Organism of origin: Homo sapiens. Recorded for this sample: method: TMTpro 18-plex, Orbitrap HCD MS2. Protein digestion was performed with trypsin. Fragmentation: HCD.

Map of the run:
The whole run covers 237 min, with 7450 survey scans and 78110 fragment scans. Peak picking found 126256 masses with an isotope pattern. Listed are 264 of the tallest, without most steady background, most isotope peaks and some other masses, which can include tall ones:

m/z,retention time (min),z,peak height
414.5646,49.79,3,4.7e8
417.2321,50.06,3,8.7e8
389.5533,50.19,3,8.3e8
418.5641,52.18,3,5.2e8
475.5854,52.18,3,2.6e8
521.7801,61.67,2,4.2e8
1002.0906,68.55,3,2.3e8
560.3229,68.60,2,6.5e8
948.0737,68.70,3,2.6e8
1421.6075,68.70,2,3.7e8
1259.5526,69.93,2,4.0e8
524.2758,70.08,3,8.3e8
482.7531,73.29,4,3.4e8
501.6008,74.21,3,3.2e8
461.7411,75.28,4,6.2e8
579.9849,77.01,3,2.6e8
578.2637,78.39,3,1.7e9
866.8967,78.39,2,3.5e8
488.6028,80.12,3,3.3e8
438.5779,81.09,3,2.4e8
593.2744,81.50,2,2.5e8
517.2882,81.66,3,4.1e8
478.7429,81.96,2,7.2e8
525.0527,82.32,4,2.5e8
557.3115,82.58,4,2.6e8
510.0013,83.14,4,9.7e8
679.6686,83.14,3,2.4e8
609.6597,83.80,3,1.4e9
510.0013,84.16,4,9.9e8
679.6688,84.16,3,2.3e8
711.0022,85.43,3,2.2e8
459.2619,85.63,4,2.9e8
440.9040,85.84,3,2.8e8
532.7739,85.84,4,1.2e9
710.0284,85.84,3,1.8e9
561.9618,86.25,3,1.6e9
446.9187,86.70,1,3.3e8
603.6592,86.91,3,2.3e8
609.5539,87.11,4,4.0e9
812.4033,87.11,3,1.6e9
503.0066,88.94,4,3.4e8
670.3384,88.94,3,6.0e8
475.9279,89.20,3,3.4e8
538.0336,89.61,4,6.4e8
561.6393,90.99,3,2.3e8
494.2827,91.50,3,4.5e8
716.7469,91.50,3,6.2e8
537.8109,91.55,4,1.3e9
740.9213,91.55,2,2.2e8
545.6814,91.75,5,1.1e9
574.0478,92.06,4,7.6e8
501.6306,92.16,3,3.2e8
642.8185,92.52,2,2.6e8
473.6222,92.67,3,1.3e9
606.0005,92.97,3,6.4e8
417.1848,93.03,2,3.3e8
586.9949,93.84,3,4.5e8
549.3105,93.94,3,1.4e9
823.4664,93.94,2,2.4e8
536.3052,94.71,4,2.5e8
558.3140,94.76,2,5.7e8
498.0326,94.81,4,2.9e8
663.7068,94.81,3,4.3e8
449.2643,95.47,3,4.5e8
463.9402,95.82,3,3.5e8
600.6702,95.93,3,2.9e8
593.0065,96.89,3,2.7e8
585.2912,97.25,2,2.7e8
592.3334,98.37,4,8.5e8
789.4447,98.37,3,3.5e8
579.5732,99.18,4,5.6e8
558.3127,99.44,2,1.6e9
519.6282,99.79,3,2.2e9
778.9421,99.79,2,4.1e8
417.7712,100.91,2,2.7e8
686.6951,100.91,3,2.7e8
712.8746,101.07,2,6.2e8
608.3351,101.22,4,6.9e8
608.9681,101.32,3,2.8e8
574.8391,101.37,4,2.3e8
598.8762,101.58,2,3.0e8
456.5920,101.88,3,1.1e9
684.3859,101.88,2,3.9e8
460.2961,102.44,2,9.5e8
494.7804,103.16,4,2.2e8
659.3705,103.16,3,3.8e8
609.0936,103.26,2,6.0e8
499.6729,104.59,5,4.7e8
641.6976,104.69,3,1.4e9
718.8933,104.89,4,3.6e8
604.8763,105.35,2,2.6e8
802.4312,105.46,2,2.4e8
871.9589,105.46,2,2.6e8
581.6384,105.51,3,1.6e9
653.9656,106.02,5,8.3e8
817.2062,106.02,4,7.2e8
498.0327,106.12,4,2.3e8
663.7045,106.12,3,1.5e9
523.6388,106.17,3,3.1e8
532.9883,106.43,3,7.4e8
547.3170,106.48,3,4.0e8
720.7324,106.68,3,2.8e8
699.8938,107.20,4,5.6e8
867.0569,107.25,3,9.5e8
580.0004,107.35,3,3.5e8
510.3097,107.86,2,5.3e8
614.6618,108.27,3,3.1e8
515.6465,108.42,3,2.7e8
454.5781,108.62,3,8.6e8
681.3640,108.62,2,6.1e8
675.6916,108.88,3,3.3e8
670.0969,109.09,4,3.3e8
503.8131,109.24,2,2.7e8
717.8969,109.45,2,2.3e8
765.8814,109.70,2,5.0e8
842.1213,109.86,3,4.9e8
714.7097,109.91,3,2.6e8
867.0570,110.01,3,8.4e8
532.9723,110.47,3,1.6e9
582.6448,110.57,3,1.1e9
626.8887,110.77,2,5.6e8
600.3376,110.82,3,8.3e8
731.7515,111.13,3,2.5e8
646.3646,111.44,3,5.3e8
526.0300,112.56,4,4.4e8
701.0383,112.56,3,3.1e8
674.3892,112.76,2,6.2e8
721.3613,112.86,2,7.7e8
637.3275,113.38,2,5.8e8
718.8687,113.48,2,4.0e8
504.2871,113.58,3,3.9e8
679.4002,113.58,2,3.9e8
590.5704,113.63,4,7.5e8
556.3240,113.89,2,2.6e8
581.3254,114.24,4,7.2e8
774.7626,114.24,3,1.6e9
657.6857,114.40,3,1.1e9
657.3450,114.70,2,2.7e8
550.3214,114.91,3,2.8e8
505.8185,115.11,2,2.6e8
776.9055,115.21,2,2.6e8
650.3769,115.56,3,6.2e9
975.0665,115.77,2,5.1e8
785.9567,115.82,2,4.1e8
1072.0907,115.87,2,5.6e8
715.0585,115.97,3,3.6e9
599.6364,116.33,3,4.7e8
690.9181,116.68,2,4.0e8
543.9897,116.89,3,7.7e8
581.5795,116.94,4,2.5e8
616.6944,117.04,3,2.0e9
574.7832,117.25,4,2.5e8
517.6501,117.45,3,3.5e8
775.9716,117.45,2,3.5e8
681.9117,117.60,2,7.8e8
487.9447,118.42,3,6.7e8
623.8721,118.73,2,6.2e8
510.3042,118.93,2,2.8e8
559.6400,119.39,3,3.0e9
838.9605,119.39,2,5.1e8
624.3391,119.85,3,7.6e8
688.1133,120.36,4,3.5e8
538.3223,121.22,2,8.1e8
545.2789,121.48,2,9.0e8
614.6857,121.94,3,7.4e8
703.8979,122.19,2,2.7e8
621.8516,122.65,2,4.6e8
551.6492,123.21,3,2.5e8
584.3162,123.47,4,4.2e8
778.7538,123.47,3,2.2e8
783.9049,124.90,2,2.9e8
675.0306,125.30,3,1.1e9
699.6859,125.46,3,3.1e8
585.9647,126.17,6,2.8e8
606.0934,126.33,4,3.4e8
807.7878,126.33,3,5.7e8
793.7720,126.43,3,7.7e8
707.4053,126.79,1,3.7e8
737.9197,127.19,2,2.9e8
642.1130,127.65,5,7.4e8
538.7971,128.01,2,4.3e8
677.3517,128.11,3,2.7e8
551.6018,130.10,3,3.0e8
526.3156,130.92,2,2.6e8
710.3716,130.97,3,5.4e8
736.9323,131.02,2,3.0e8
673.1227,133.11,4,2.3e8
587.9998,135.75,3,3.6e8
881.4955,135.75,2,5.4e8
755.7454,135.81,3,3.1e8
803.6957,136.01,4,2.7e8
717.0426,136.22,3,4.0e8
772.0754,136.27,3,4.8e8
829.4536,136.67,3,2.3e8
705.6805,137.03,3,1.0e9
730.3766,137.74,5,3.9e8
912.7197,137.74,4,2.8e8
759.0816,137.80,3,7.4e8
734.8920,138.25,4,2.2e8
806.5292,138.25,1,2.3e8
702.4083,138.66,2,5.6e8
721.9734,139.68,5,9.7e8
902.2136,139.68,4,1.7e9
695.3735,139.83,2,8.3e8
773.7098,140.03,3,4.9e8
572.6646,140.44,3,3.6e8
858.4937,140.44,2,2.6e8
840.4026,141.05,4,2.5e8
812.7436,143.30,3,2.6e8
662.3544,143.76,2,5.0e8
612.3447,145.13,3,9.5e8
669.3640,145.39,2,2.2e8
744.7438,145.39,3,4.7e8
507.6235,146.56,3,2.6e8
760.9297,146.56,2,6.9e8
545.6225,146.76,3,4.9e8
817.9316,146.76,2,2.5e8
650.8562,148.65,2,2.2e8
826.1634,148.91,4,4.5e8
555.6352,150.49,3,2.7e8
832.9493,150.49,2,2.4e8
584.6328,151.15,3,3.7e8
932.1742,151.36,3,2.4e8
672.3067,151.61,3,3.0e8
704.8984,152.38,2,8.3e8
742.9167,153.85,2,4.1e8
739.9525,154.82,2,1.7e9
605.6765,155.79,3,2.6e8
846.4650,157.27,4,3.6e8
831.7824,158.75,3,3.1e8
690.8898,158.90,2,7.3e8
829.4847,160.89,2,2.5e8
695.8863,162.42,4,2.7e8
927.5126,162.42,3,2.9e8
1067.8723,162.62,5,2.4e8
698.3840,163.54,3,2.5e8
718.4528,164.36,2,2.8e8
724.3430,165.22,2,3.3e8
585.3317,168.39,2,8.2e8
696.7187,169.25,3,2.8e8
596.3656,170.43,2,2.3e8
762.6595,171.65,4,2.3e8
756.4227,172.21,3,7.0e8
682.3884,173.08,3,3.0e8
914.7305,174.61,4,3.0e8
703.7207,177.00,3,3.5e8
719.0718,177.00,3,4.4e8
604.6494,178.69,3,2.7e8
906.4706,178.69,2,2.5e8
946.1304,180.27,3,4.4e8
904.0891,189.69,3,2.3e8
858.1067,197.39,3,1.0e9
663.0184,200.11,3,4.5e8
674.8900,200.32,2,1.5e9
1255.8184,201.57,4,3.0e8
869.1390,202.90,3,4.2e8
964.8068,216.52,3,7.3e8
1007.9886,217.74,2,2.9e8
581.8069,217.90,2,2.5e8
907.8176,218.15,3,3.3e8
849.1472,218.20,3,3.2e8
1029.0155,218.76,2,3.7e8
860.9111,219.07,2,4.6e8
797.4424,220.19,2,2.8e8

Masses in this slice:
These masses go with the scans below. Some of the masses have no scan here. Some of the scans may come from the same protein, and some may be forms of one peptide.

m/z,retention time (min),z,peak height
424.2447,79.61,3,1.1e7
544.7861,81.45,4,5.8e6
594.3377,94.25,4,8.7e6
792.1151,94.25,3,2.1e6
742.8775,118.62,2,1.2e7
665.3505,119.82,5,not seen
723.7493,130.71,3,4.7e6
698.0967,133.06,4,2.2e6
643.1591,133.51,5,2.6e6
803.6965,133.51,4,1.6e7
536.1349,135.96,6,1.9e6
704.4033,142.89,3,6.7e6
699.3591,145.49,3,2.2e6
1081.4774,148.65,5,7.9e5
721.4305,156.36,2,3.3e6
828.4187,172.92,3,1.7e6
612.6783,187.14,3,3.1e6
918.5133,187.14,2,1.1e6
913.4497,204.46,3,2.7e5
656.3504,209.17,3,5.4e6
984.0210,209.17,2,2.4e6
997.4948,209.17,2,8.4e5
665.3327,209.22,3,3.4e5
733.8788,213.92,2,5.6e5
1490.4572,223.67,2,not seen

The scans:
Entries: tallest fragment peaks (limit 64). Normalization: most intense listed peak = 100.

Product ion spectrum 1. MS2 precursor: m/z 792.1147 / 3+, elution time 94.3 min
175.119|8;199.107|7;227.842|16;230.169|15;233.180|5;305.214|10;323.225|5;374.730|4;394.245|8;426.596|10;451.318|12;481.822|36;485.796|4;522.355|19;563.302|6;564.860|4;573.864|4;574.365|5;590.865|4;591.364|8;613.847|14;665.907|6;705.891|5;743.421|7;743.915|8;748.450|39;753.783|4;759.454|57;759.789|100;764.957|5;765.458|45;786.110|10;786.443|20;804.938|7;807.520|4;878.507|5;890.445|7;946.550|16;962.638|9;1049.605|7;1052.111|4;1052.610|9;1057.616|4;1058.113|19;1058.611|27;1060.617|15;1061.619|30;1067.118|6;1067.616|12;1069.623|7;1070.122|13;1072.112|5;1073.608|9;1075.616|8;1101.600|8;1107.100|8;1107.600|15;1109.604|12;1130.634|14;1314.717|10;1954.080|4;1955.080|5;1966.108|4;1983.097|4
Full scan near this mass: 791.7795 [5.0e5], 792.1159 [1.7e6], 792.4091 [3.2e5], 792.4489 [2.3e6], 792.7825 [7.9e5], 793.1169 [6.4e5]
Peptide call: [TMTpro]-K[TMTpro]RS[Phospho]PSPSPTPEAK[TMTpro] - 0.99
Labelled peaks: cleaved tag 305.21, y4^2+ 374.73, y1 451.32, b3-98^2+ 481.82, y2 522.36, b5-98^2+ 573.86, b5-98^2+ isotope 574.37, b5-18^2+ 613.85, b7-98^2+ 665.91, b7-18^2+ 705.89, y4 748.45, prec-98^3+ 759.45, prec-98^3+ isotope 759.79, b9-98^2+ 764.96, prec-18^3+ 786.11, prec-17^3+ 786.44, b9-18^2+ 804.94, y6 946.55, b3-98 962.64, b3 1060.62, y8 1130.63, y10 1314.72

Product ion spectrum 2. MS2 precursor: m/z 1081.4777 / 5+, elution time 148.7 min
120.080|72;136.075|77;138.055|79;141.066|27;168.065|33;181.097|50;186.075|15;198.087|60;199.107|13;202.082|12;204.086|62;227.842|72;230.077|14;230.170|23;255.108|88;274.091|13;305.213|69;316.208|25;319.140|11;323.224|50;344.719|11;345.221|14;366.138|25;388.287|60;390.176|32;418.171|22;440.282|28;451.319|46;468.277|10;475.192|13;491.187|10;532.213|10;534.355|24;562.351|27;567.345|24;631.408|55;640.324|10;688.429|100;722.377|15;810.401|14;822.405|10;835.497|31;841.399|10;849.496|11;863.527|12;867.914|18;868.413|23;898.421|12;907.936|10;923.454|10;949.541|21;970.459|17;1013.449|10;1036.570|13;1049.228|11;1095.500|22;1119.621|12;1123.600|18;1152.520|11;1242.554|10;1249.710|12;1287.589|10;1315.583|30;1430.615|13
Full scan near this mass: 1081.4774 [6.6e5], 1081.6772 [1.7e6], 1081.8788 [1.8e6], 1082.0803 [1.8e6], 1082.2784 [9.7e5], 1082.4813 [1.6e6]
Peptide call: no reliable match

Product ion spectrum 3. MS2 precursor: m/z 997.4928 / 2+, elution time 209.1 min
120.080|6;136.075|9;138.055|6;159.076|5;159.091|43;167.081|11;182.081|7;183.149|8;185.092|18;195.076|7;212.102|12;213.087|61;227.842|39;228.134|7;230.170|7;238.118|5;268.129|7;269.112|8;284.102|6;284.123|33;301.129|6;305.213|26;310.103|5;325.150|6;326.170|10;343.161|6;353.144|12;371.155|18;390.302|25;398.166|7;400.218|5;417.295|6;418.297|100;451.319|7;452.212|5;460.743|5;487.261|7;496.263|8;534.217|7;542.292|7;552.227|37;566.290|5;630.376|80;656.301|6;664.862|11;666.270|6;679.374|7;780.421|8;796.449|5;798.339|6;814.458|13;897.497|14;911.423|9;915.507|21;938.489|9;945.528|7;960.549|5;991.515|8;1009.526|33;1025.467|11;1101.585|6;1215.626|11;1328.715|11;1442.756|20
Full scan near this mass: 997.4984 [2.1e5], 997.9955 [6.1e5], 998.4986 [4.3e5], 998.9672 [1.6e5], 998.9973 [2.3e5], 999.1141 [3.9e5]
Peptide call: [TMTpro]-IPDPSTWNLNPDASY - 0.99
Labelled peaks: imm Y 136.08, internal AS 159.08, imm W 159.09, internal PS-18 167.08, y1 182.08, internal PS 185.09, internal NP 212.10, internal PD 213.09, internal NL 228.13, y2 269.11, internal PDA 284.12, internal WN 301.13, cleaved tag 305.21, internal PDAS 371.16, a1 390.30, internal NPDA 398.17, b1 418.30, y5-18 534.22, y5 552.23, b3 630.38, y6 666.27, b5-18 796.45, b5 814.46, b6-18 897.50, b6 915.51, b7 1101.59, b8 1215.63, b9 1328.72, b10 1442.76

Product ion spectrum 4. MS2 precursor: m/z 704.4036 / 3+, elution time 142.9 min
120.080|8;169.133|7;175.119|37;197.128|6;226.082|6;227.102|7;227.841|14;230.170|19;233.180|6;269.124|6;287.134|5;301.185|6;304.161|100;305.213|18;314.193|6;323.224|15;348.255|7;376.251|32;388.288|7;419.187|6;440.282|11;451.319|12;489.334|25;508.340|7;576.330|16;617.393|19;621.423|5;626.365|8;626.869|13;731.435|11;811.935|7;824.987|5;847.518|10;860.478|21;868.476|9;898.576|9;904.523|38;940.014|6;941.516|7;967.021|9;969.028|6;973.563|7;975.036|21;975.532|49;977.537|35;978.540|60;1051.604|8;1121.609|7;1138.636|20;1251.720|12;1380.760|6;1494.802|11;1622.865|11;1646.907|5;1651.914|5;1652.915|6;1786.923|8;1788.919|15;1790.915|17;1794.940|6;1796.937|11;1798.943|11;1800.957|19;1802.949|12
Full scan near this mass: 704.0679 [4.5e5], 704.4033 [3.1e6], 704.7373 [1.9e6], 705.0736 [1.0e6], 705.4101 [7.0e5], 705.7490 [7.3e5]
Peptide call: [TMTpro]-AIQNEISSLK[TMTpro]DER - 0.99
Labelled peaks: y1 175.12, y2-17 287.13, y2 304.16, cleaved tag 305.21, a1 348.26, b1 376.25, y3 419.19, b2 489.33, b3 617.39, y8^2+ 626.37, b4 731.44, y11^2+ 811.94, b5 860.48, y12^2+ 868.48, b11^2+ 904.52, b6 973.56, y6 1051.60, y7-17 1121.61, y7 1138.64, y8 1251.72, y9 1380.76, y10 1494.80, y11 1622.87

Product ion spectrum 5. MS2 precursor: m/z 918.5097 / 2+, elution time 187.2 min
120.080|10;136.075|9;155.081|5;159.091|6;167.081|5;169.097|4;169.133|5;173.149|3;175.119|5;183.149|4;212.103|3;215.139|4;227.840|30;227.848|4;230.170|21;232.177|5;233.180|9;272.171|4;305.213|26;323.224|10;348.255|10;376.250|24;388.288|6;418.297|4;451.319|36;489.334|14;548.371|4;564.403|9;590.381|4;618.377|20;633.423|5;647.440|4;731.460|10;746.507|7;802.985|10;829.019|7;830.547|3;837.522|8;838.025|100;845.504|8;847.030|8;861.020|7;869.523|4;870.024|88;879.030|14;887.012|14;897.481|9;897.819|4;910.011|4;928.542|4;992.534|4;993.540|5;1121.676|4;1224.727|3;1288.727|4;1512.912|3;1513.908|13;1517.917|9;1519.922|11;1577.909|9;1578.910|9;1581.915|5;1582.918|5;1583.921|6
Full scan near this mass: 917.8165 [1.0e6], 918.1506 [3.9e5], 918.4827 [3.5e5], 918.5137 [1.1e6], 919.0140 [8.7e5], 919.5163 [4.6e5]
Peptide call: [TMTpro]-ALELNM[Oxidation]LS[Phospho]LK[TMTpro] - 0.99
Labelled peaks: cleaved tag 305.21, a1 348.26, b1 376.25, y1 451.32, b2 489.33, y2 564.40, a3 590.38, b3 618.38, y3-98 633.42, b4 731.46, y4-98 746.51, b5 845.50, prec-98^2+ 869.52, b6-64 928.54, b6 992.53

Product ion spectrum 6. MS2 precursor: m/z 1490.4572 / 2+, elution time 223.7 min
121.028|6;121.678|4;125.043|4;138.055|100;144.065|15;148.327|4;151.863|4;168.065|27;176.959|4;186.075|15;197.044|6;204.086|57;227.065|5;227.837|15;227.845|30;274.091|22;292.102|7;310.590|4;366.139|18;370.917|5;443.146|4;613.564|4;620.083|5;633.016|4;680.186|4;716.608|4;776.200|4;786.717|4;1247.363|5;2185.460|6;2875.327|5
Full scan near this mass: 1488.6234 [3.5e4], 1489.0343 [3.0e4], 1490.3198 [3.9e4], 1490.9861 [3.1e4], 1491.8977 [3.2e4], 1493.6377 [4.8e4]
Peptide call: unknown

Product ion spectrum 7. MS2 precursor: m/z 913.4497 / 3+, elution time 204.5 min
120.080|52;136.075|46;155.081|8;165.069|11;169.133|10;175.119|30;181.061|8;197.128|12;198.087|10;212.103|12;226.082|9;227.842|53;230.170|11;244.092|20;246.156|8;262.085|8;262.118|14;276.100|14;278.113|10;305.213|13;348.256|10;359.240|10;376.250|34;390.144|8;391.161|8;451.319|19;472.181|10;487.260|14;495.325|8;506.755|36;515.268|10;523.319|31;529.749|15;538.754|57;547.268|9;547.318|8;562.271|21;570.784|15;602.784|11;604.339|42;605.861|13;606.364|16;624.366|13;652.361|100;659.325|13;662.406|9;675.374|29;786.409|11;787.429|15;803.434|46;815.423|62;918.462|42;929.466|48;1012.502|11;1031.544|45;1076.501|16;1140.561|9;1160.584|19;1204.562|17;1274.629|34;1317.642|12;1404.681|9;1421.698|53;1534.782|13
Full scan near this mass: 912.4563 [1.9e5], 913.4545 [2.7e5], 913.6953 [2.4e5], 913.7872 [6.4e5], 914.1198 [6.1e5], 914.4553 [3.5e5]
Peptide call: [TMTpro]-AFEYNM[Oxidation]QIFNELDQAGSTLAR - 0.99
Labelled peaks: imm F 120.08, imm Y 136.08, y1 175.12, internal NE-18 226.08, internal NE 244.09, y2 246.16, internal NM[Oxidation] 262.09, internal FN 262.12, internal M[Oxidation]Q 276.10, internal YN 278.11, cleaved tag 305.21, a1 348.26, y3 359.24, b1 376.25, internal NM[Oxidation]Q 390.14, internal FNE 391.16, a2 495.33, b2 523.32, y5 547.32, y6 604.34, a3 624.37, b3 652.36, y7 675.37, y8-17 786.41, a4 787.43, y8 803.43, b4 815.42, y9 918.46, b5 929.47, b6-64 1012.50, y10 1031.54, b6 1076.50, b7-64 1140.56, y11 1160.58, b7 1204.56, y12 1274.63, b8 1317.64, y13-17 1404.68, y13 1421.70, y14 1534.78

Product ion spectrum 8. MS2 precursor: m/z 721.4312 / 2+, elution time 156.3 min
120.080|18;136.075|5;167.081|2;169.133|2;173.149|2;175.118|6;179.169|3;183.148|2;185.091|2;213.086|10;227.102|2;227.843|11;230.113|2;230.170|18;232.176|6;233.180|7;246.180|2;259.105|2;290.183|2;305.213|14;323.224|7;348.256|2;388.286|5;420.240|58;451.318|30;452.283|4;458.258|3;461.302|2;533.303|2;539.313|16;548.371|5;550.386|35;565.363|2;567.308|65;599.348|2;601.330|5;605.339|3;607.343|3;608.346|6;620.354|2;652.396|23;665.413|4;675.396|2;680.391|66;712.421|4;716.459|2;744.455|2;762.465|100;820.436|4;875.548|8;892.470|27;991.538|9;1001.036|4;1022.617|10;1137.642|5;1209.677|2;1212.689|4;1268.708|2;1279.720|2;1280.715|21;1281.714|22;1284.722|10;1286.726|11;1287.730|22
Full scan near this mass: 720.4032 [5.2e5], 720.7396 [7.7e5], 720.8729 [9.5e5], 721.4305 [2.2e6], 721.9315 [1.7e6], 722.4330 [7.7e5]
Peptide call: [TMTpro]-DFIPDVK[TMTpro] - 0.99
Labelled peaks: imm F 120.08, internal PD-28 185.09, internal PD 213.09, cleaved tag 305.21, b1 420.24, y1 451.32, a2 539.31, y2 550.39, b2 567.31, a3 652.40, y3 665.41, b3 680.39, prec-18^2+ 712.42, y4-18 744.46, y4 762.47, y5 875.55, b5 892.47, b6 991.54, y6 1022.62

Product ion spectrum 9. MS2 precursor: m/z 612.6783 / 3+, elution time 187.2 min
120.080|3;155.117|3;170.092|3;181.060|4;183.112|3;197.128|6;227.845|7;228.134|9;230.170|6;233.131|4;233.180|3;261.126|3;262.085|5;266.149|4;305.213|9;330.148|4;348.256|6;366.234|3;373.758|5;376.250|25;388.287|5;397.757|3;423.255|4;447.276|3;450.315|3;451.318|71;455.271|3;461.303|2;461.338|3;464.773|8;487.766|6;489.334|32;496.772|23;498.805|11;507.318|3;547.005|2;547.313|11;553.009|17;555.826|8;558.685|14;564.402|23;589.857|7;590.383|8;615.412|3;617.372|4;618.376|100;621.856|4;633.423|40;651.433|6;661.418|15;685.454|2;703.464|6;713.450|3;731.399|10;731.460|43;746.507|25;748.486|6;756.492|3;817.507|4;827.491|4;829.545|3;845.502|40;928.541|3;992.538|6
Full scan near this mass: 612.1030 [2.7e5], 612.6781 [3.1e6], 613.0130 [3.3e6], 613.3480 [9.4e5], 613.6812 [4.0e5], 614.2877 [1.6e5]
The same neutral mass as scan 5, at another charge and at about the same time. Shared peaks include scan 5's b1, b2, b3, b4, b5, b6, y1 and y2.
Peptide call: [TMTpro]-ALELNM[Oxidation]LS[Phospho]LK[TMTpro] - 0.99
Labelled peaks: internal LN 228.13, internal M[Oxidation]L-28 233.13, internal M[Oxidation]L 261.13, internal NM[Oxidation] 262.09, cleaved tag 305.21, a1 348.26, y4-98^2+ 373.76, b1 376.25, y5-98^2+ 447.28, y1 451.32, a2 461.34, b2 489.33, y2 564.40, a3 590.38, b3 618.38, y3-98 633.42, a4 703.46, b4-18 713.45, y3 731.40, b4 731.46, y4-98 746.51, a5 817.51, b5-18 827.49, b5 845.50, b6-64 928.54, b6 992.54

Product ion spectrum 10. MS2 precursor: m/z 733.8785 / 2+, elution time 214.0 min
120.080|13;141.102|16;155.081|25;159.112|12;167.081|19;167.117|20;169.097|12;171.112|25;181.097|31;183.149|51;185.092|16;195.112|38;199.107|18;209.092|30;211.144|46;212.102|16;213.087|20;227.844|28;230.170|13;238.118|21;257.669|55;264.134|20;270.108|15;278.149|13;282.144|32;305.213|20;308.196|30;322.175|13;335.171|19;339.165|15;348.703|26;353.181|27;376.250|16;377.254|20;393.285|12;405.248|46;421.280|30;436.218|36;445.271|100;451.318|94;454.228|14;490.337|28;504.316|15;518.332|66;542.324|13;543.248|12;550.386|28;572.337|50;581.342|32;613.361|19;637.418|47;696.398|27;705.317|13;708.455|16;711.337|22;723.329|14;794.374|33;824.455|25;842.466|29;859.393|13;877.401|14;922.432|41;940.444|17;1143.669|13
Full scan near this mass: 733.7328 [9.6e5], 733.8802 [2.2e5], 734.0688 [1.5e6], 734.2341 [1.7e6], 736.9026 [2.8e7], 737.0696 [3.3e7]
Peptide call: none found

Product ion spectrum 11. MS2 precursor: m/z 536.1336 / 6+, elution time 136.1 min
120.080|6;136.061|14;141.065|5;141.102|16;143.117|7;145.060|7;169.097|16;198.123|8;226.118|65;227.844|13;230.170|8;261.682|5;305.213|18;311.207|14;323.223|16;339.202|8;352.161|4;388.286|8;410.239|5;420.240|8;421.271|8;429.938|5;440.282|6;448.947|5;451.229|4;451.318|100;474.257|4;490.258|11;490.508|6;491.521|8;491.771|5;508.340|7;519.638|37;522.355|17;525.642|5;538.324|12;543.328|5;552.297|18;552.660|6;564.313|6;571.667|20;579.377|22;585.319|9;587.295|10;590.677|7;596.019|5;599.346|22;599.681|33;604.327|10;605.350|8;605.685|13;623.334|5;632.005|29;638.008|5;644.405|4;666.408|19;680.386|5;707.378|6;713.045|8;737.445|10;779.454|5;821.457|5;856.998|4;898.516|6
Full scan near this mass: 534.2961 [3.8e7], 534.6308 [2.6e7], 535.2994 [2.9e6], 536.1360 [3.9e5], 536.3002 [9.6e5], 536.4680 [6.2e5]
Peptide call: [TMTpro]-DK[TMTpro]RPLS[Phospho]GPDVGTPQPAGLASGAK[TMTpro] - 0.90 or [TMTpro]-DK[TMTpro]RPLSGPDVGT[Phospho]PQPAGLASGAK[TMTpro] - 0.05
Labelled peaks under the best match: internal PAG 226.12, y2^2+ 261.68, cleaved tag 305.21, internal PAGL 339.20, internal PAGLA 410.24, b1 420.24, internal PQPAG 451.23, y1 451.32, y2 522.36, y9^2+ 538.32, b9^3+ 552.30, internal PQPAGL 564.31, y3 579.38, b10^3+ 585.32, b11^3+ 604.33, b12^3+ 638.01, b6-98^2+ 644.41, y4 666.41, b14^3+ 713.05, y5 737.45, y14^2+ 779.45, b11-98^2+ 857.00

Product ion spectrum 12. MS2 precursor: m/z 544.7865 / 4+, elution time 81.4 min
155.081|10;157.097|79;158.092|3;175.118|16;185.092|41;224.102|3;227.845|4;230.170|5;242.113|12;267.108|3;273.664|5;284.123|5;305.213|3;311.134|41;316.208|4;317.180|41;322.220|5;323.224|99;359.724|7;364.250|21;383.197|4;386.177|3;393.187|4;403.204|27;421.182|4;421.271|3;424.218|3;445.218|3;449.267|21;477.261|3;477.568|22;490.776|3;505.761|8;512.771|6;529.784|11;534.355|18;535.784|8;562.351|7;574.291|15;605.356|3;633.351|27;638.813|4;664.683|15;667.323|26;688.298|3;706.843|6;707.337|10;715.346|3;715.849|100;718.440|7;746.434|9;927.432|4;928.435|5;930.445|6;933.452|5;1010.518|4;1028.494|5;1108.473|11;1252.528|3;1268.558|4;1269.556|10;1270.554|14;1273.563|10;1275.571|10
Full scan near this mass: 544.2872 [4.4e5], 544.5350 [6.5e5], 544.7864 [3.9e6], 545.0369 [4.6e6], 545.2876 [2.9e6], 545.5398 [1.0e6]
Peptide call: unassigned

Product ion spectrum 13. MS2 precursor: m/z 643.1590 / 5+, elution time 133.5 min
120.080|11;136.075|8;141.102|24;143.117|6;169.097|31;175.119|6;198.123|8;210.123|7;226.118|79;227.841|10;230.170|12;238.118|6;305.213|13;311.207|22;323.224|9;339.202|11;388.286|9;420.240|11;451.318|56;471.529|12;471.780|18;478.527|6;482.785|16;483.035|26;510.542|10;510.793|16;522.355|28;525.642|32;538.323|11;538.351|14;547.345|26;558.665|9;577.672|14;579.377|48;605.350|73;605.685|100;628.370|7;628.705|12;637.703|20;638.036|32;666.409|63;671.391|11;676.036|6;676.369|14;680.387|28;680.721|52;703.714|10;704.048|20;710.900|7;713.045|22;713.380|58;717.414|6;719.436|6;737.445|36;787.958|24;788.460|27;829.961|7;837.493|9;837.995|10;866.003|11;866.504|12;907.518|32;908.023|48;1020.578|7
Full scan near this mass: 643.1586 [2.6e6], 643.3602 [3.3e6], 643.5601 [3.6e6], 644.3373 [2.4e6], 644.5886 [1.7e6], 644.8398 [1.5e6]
The same neutral mass as scan 11, at another charge, but 3 min earlier. A modification may sit on another residue here, which would move the fragments between the two sites. The peaks in common include scan 11's b1, b14^3+, y1, y2, y3, y4, y5 and y9^2+.
Peptide call: [TMTpro]-DK[TMTpro]RPLSGPDVGT[Phospho]PQPAGLASGAK[TMTpro] - 0.99
Labelled peaks: internal PAG 226.12, cleaved tag 305.21, internal PAGL 339.20, b1 420.24, y1 451.32, y2 522.36, b9^3+ 525.64, y9^2+ 538.32, b10^3+ 558.67, b11^3+ 577.67, y3 579.38, y4 666.41, b14^3+ 713.05, y5-18 719.44, y5 737.45, b9^2+ 787.96, b9^2+ isotope 788.46, b10^2+ 837.49, b10^2+ isotope 838.00, b11^2+ 866.00, b11^2+ isotope 866.50, b12-98^2+ 907.52, b12-98^2+ isotope 908.02

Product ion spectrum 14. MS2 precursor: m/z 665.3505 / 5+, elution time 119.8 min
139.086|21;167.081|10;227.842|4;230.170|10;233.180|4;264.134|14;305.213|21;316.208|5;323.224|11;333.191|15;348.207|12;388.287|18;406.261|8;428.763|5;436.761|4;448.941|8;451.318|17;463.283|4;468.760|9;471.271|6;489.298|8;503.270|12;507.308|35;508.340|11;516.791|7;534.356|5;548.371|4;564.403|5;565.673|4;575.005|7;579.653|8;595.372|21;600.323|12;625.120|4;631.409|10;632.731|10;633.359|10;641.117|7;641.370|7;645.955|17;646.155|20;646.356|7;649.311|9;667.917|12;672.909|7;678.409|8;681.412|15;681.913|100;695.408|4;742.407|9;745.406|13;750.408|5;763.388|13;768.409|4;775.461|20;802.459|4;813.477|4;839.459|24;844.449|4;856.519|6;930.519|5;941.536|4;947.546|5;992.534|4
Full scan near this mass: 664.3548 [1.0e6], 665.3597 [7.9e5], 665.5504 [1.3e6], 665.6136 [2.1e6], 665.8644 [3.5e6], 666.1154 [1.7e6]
Peptide call: unassigned

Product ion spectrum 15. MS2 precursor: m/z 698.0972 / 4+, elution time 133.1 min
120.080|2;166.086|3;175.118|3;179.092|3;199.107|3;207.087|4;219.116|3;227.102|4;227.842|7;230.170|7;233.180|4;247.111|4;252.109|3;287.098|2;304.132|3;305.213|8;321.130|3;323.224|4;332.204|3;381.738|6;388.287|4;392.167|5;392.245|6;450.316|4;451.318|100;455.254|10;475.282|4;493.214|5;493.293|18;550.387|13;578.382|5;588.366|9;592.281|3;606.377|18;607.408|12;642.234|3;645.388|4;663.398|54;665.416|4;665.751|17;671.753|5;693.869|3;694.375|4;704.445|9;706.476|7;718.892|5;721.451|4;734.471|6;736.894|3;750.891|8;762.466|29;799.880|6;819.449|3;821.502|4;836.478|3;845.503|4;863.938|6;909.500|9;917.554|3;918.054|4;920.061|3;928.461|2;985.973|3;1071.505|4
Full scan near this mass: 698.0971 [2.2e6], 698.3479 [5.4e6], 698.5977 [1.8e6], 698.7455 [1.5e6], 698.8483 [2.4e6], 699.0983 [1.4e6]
Peptide call: [TMTpro]-STIGVM[Oxidation]VTAS[Phospho]HNPEEDNGVK[TMTpro] - 0.70 or [TMTpro]-STIGVM[Oxidation]VT[Phospho]ASHNPEEDNGVK[TMTpro] - 0.30
Labelled peaks under the best match: internal PE-28 199.11, internal VM[Oxidation]-28 219.12, internal PE 227.10, internal VM[Oxidation] 247.11, internal HN 252.11, internal DNG 287.10, internal GVM[Oxidation] 304.13, cleaved tag 305.21, b1 392.25, y1 451.32, b2-18 475.28, b2 493.29, y2 550.39, a3 578.38, b3-18 588.37, b3 606.38, y3 607.41, internal PEEDNG 642.23, b4-18 645.39, b4 663.40, b11-98^2+ 693.87, b11-98^2+ isotope 694.38, y4 721.45, a5 734.47, b12-98^2+ 750.89, b5 762.47, b12^2+ 799.88, y5-17 819.45, y5 836.48, b6-64 845.50, b14-98^2+ 863.94, b6 909.50, b15-98^2+ 928.46, b16-98^2+ 985.97, b18-98^2+ 1071.51

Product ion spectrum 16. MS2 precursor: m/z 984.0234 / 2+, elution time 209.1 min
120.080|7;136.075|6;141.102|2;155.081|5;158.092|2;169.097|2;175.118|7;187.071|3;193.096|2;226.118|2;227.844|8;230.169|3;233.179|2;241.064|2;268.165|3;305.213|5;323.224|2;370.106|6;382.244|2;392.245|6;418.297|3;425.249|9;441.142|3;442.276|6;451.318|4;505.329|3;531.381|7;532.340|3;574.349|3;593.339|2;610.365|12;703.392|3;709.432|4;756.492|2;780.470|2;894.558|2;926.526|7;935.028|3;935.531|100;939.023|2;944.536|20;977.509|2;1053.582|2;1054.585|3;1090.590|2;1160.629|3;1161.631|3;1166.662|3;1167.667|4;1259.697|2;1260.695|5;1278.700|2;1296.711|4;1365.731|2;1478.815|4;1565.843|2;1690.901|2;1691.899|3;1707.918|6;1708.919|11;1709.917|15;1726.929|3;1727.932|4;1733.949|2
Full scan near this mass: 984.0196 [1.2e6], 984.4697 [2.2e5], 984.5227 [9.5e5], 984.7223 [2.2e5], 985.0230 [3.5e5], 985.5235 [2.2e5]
Peptide call: [TMTpro]-SLS[Phospho]ELC[Carbamidomethyl]LAVPAPGIR - 0.99
Labelled peaks: y1-17 158.09, y1 175.12, internal APG 226.12, internal AVP 268.17, cleaved tag 305.21, b1 392.25, y4-17 425.25, y4 442.28, b2 505.33, b3-98 574.35, y6-17 593.34, y6 610.37, b4-98 703.39, y7 709.43, y8 780.47, prec-98^2+ 935.03, y10 1053.58, y10 isotope 1054.59, b8-98 1160.63, b8-98 isotope 1161.63, y11 1166.66, y11 isotope 1167.67, b9-98 1259.70

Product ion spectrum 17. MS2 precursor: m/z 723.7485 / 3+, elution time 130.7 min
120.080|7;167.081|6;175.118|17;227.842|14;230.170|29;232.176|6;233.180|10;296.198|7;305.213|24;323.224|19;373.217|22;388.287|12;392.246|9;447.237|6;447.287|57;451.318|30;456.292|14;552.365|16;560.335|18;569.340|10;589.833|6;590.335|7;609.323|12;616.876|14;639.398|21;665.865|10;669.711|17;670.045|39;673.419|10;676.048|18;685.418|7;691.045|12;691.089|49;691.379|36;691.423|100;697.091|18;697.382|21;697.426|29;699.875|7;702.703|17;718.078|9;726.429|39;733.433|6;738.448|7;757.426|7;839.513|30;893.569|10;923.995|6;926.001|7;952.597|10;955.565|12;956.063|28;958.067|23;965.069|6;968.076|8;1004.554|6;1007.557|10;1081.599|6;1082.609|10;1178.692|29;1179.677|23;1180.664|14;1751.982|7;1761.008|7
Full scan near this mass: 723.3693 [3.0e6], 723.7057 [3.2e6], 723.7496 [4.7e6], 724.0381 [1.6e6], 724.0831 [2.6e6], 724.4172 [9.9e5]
Peptide call: [TMTpro]-SK[TMTpro]S[Phospho]PEILSSTK[TMTpro] - 0.99
Labelled peaks: cleaved tag 305.21, b1 392.25, b3-98^2+ 447.29, y1 451.32, y2 552.37, b5-98^2+ 560.34, b5^2+ 609.32, b6-98^2+ 616.88, y3 639.40, b6^2+ 665.87, b7-98^2+ 673.42, prec-98^3+ 691.09, prec-98^3+ isotope 691.42, prec-17^3+ 718.08, y4 726.43, y5 839.51, b3-98 893.57, y6 952.60, y8 1178.69

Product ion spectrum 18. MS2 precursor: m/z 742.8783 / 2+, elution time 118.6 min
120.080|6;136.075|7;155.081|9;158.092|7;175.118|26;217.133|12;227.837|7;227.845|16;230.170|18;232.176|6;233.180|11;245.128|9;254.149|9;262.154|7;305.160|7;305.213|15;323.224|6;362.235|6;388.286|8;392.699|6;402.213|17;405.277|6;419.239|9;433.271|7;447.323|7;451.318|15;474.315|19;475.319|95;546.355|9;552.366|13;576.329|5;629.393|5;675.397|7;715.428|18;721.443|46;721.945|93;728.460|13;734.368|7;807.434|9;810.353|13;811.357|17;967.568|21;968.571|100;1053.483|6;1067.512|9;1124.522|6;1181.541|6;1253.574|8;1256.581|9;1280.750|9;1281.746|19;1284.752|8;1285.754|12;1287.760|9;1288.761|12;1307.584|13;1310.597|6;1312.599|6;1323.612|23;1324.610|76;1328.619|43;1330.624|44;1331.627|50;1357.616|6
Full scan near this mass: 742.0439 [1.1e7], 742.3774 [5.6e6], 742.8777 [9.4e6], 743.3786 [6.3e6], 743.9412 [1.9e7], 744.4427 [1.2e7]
Peptide call: [TMTpro]-GALEGSSC[Carbamidomethyl]PFR - 0.90
Labelled peaks: imm F 120.08, y1-17 158.09, y1 175.12, y2-17 305.16, cleaved tag 305.21, b1 362.24, y3-17 402.21, a2 405.28, y3 419.24, b2 433.27, b3 546.36, b4 675.40, prec-17^2+ 734.37, y7 810.35

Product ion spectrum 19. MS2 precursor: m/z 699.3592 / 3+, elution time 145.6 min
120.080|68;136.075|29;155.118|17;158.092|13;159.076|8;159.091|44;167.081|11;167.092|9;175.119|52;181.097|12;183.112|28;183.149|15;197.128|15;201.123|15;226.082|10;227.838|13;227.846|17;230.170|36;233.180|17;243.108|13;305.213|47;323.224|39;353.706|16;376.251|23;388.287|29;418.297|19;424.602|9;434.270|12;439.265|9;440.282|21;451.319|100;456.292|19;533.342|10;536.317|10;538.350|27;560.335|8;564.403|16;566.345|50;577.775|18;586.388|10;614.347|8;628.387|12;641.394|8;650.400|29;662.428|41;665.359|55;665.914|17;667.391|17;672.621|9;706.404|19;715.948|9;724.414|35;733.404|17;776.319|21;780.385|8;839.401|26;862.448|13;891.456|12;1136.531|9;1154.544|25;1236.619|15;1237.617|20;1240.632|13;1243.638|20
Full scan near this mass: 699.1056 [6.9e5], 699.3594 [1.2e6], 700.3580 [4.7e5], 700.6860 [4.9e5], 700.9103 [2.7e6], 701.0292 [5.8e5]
Peptide call: no peptide assigned

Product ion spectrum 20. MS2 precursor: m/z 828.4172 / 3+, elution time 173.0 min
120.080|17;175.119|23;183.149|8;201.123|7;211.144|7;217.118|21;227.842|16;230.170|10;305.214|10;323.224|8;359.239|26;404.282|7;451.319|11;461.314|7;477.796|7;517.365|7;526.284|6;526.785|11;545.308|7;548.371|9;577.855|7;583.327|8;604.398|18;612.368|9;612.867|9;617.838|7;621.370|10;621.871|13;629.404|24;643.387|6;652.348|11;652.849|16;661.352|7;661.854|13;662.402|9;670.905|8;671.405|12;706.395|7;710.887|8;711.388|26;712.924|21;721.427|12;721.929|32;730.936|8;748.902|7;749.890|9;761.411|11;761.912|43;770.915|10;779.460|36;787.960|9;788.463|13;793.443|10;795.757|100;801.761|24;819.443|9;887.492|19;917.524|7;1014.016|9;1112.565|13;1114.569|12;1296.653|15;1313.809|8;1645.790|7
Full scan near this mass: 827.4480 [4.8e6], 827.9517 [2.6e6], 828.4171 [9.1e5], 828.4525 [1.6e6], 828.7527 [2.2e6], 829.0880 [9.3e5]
Peptide call: [TMTpro]-S[Phospho]LPRPHDFFDAQTLDAIR - 0.90
Labelled peaks: imm F 120.08, y1 175.12, cleaved tag 305.21, y3 359.24, b7-98^2+ 545.31, b10-98^2+ 749.89, prec-98^3+ 795.76, y8 887.49, b15-98^2+ 1014.02, y11 1296.65, y14 1645.79

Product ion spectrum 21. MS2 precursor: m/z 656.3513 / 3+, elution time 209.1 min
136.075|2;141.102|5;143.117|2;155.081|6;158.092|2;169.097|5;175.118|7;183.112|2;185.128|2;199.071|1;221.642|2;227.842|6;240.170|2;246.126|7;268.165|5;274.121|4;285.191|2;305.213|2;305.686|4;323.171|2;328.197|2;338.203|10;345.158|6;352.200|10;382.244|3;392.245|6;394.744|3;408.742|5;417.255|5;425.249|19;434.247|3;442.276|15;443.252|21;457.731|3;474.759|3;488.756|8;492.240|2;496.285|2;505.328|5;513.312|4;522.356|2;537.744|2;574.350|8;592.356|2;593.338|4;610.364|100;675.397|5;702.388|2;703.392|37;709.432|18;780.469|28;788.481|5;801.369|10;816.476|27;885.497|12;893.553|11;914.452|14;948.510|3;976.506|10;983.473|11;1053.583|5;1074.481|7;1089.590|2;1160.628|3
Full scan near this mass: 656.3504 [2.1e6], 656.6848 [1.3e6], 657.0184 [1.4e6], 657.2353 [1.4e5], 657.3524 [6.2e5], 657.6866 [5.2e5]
The same neutral mass as scan 16, in a different charge state and at about the same time. The peaks in common include that scan's b1, b2, y1, y4, y6, y7, y8 and y10.
Peptide call: [TMTpro]-SLS[Phospho]ELC[Carbamidomethyl]LAVPAPGIR - 0.99
Labelled peaks: internal PA-28 141.10, internal PG 155.08, y1-17 158.09, internal PA 169.10, y1 175.12, internal LA 185.13, y4^2+ 221.64, internal LC[Carbamidomethyl]-28 246.13, internal AVP 268.17, internal LC[Carbamidomethyl] 274.12, cleaved tag 305.21, y6^2+ 305.69, internal PAPG 323.17, y3-17 328.20, internal C[Carbamidomethyl]LA 345.16, b1 392.25, y4-17 425.25, y4 442.28, y5-17 496.29, b2 505.33, y5 513.31, b3-98 574.35, y6-17 593.34, y6 610.36, b4-98 703.39, y7 709.43, y8 780.47, b4 801.37, b5-98 816.48, y9 893.55, b5 914.45, b6-98 976.51, y10 1053.58, b6 1074.48, b7-98 1089.59, b8-98 1160.63

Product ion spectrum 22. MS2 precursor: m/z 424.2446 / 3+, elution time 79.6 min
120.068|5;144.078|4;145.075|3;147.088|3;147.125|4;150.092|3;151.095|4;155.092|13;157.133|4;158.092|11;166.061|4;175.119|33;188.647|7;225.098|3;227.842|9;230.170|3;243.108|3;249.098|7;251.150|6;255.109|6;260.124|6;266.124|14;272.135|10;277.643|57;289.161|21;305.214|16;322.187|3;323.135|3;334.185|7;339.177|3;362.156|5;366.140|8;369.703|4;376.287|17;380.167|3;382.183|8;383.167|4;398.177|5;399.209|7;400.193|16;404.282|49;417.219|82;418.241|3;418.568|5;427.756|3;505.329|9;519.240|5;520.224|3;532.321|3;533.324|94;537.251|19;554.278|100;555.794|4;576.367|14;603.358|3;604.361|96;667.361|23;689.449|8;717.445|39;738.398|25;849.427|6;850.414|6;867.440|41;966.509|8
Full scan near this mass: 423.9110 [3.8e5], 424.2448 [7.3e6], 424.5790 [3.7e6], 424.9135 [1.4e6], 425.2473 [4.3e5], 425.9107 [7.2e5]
Peptide call: [TMTpro]-VEALHQNR - 0.99
Labelled peaks: y1-17 158.09, y1 175.12, internal QN 243.11, internal LH 251.15, internal HQ 266.12, y2-17 272.14, y4^2+ 277.64, y2 289.16, cleaved tag 305.21, internal ALH 322.19, y5^2+ 334.19, y6^2+ 369.70, a1 376.29, internal HQN 380.17, y3-18 399.21, y3-17 400.19, b1 404.28, y3 417.22, prec-18^3+ 418.24, prec-17^3+ 418.57, b5^2+ 427.76, a2 505.33, b2 533.32, y4-17 537.25, y4 554.28, a3 576.37, b3 604.36, y5 667.36, a4 689.45, b4 717.45, y6 738.40, y7-18 849.43, y7-17 850.41, y7 867.44

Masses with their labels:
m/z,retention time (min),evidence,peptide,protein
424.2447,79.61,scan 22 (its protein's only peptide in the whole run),[TMTpro]-VEALHQNR,ZNF346 (rests on one peptide)
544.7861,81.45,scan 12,not assigned,-
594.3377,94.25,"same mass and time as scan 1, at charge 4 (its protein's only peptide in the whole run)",[TMTpro]-K[TMTpro]RS[Phospho]PSPSPTPEAK[TMTpro],SMARCC2 (rests on one peptide)
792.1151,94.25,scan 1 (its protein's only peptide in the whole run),[TMTpro]-K[TMTpro]RS[Phospho]PSPSPTPEAK[TMTpro],SMARCC2 (rests on one peptide)
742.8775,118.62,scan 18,[TMTpro]-GALEGSSC[Carbamidomethyl]PFR,HMOX2
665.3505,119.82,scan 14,not assigned,-
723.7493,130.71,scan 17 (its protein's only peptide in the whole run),[TMTpro]-SK[TMTpro]S[Phospho]PEILSSTK[TMTpro],IQCC (rests on one peptide)
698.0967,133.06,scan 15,[TMTpro]-STIGVM[Oxidation]VTAS[Phospho]HNPEEDNGVK[TMTpro] (site uncertain),PGM3
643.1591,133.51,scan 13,[TMTpro]-DK[TMTpro]RPLSGPDVGT[Phospho]PQPAGLASGAK[TMTpro],PAK4
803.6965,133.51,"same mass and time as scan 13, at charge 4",[TMTpro]-DK[TMTpro]RPLSGPDVGT[Phospho]PQPAGLASGAK[TMTpro],PAK4
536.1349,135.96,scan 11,[TMTpro]-DK[TMTpro]RPLS[Phospho]GPDVGTPQPAGLASGAK[TMTpro] (site uncertain),PAK4
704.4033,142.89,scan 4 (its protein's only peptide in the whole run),[TMTpro]-AIQNEISSLK[TMTpro]DER,PLEC (rests on one peptide)
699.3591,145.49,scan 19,not assigned,-
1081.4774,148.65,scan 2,not assigned,-
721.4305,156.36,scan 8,[TMTpro]-DFIPDVK[TMTpro],PSAT1
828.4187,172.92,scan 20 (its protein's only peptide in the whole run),[TMTpro]-S[Phospho]LPRPHDFFDAQTLDAIR,AEBP2 (rests on one peptide)
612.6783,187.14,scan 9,[TMTpro]-ALELNM[Oxidation]LS[Phospho]LK[TMTpro],PSAT1
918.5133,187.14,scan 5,[TMTpro]-ALELNM[Oxidation]LS[Phospho]LK[TMTpro],PSAT1
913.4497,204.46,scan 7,[TMTpro]-AFEYNM[Oxidation]QIFNELDQAGSTLAR,HMOX2
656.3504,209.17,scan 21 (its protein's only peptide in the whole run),[TMTpro]-SLS[Phospho]ELC[Carbamidomethyl]LAVPAPGIR,PLEKHG5 (rests on one peptide)
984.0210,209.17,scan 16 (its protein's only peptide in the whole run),[TMTpro]-SLS[Phospho]ELC[Carbamidomethyl]LAVPAPGIR,PLEKHG5 (rests on one peptide)
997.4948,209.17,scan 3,[TMTpro]-IPDPSTWNLNPDASY,PSAT1
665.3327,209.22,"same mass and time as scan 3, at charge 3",[TMTpro]-IPDPSTWNLNPDASY,PSAT1
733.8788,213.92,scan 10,not assigned,-
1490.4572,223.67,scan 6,not assigned,-

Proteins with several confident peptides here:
- Scans 3, 5, 8 and 9: 3 peptides of Phosphoserine aminotransferase (PSAT1, Q9Y617). These scans cover residues 134-148, 163-169 and 324-333 of its 370 residues.
- Scans 7 and 18: 2 peptides of Heme oxygenase 2 (HMOX2, P30519). These scans cover residues 226-246 and 275-285 of its 316 residues.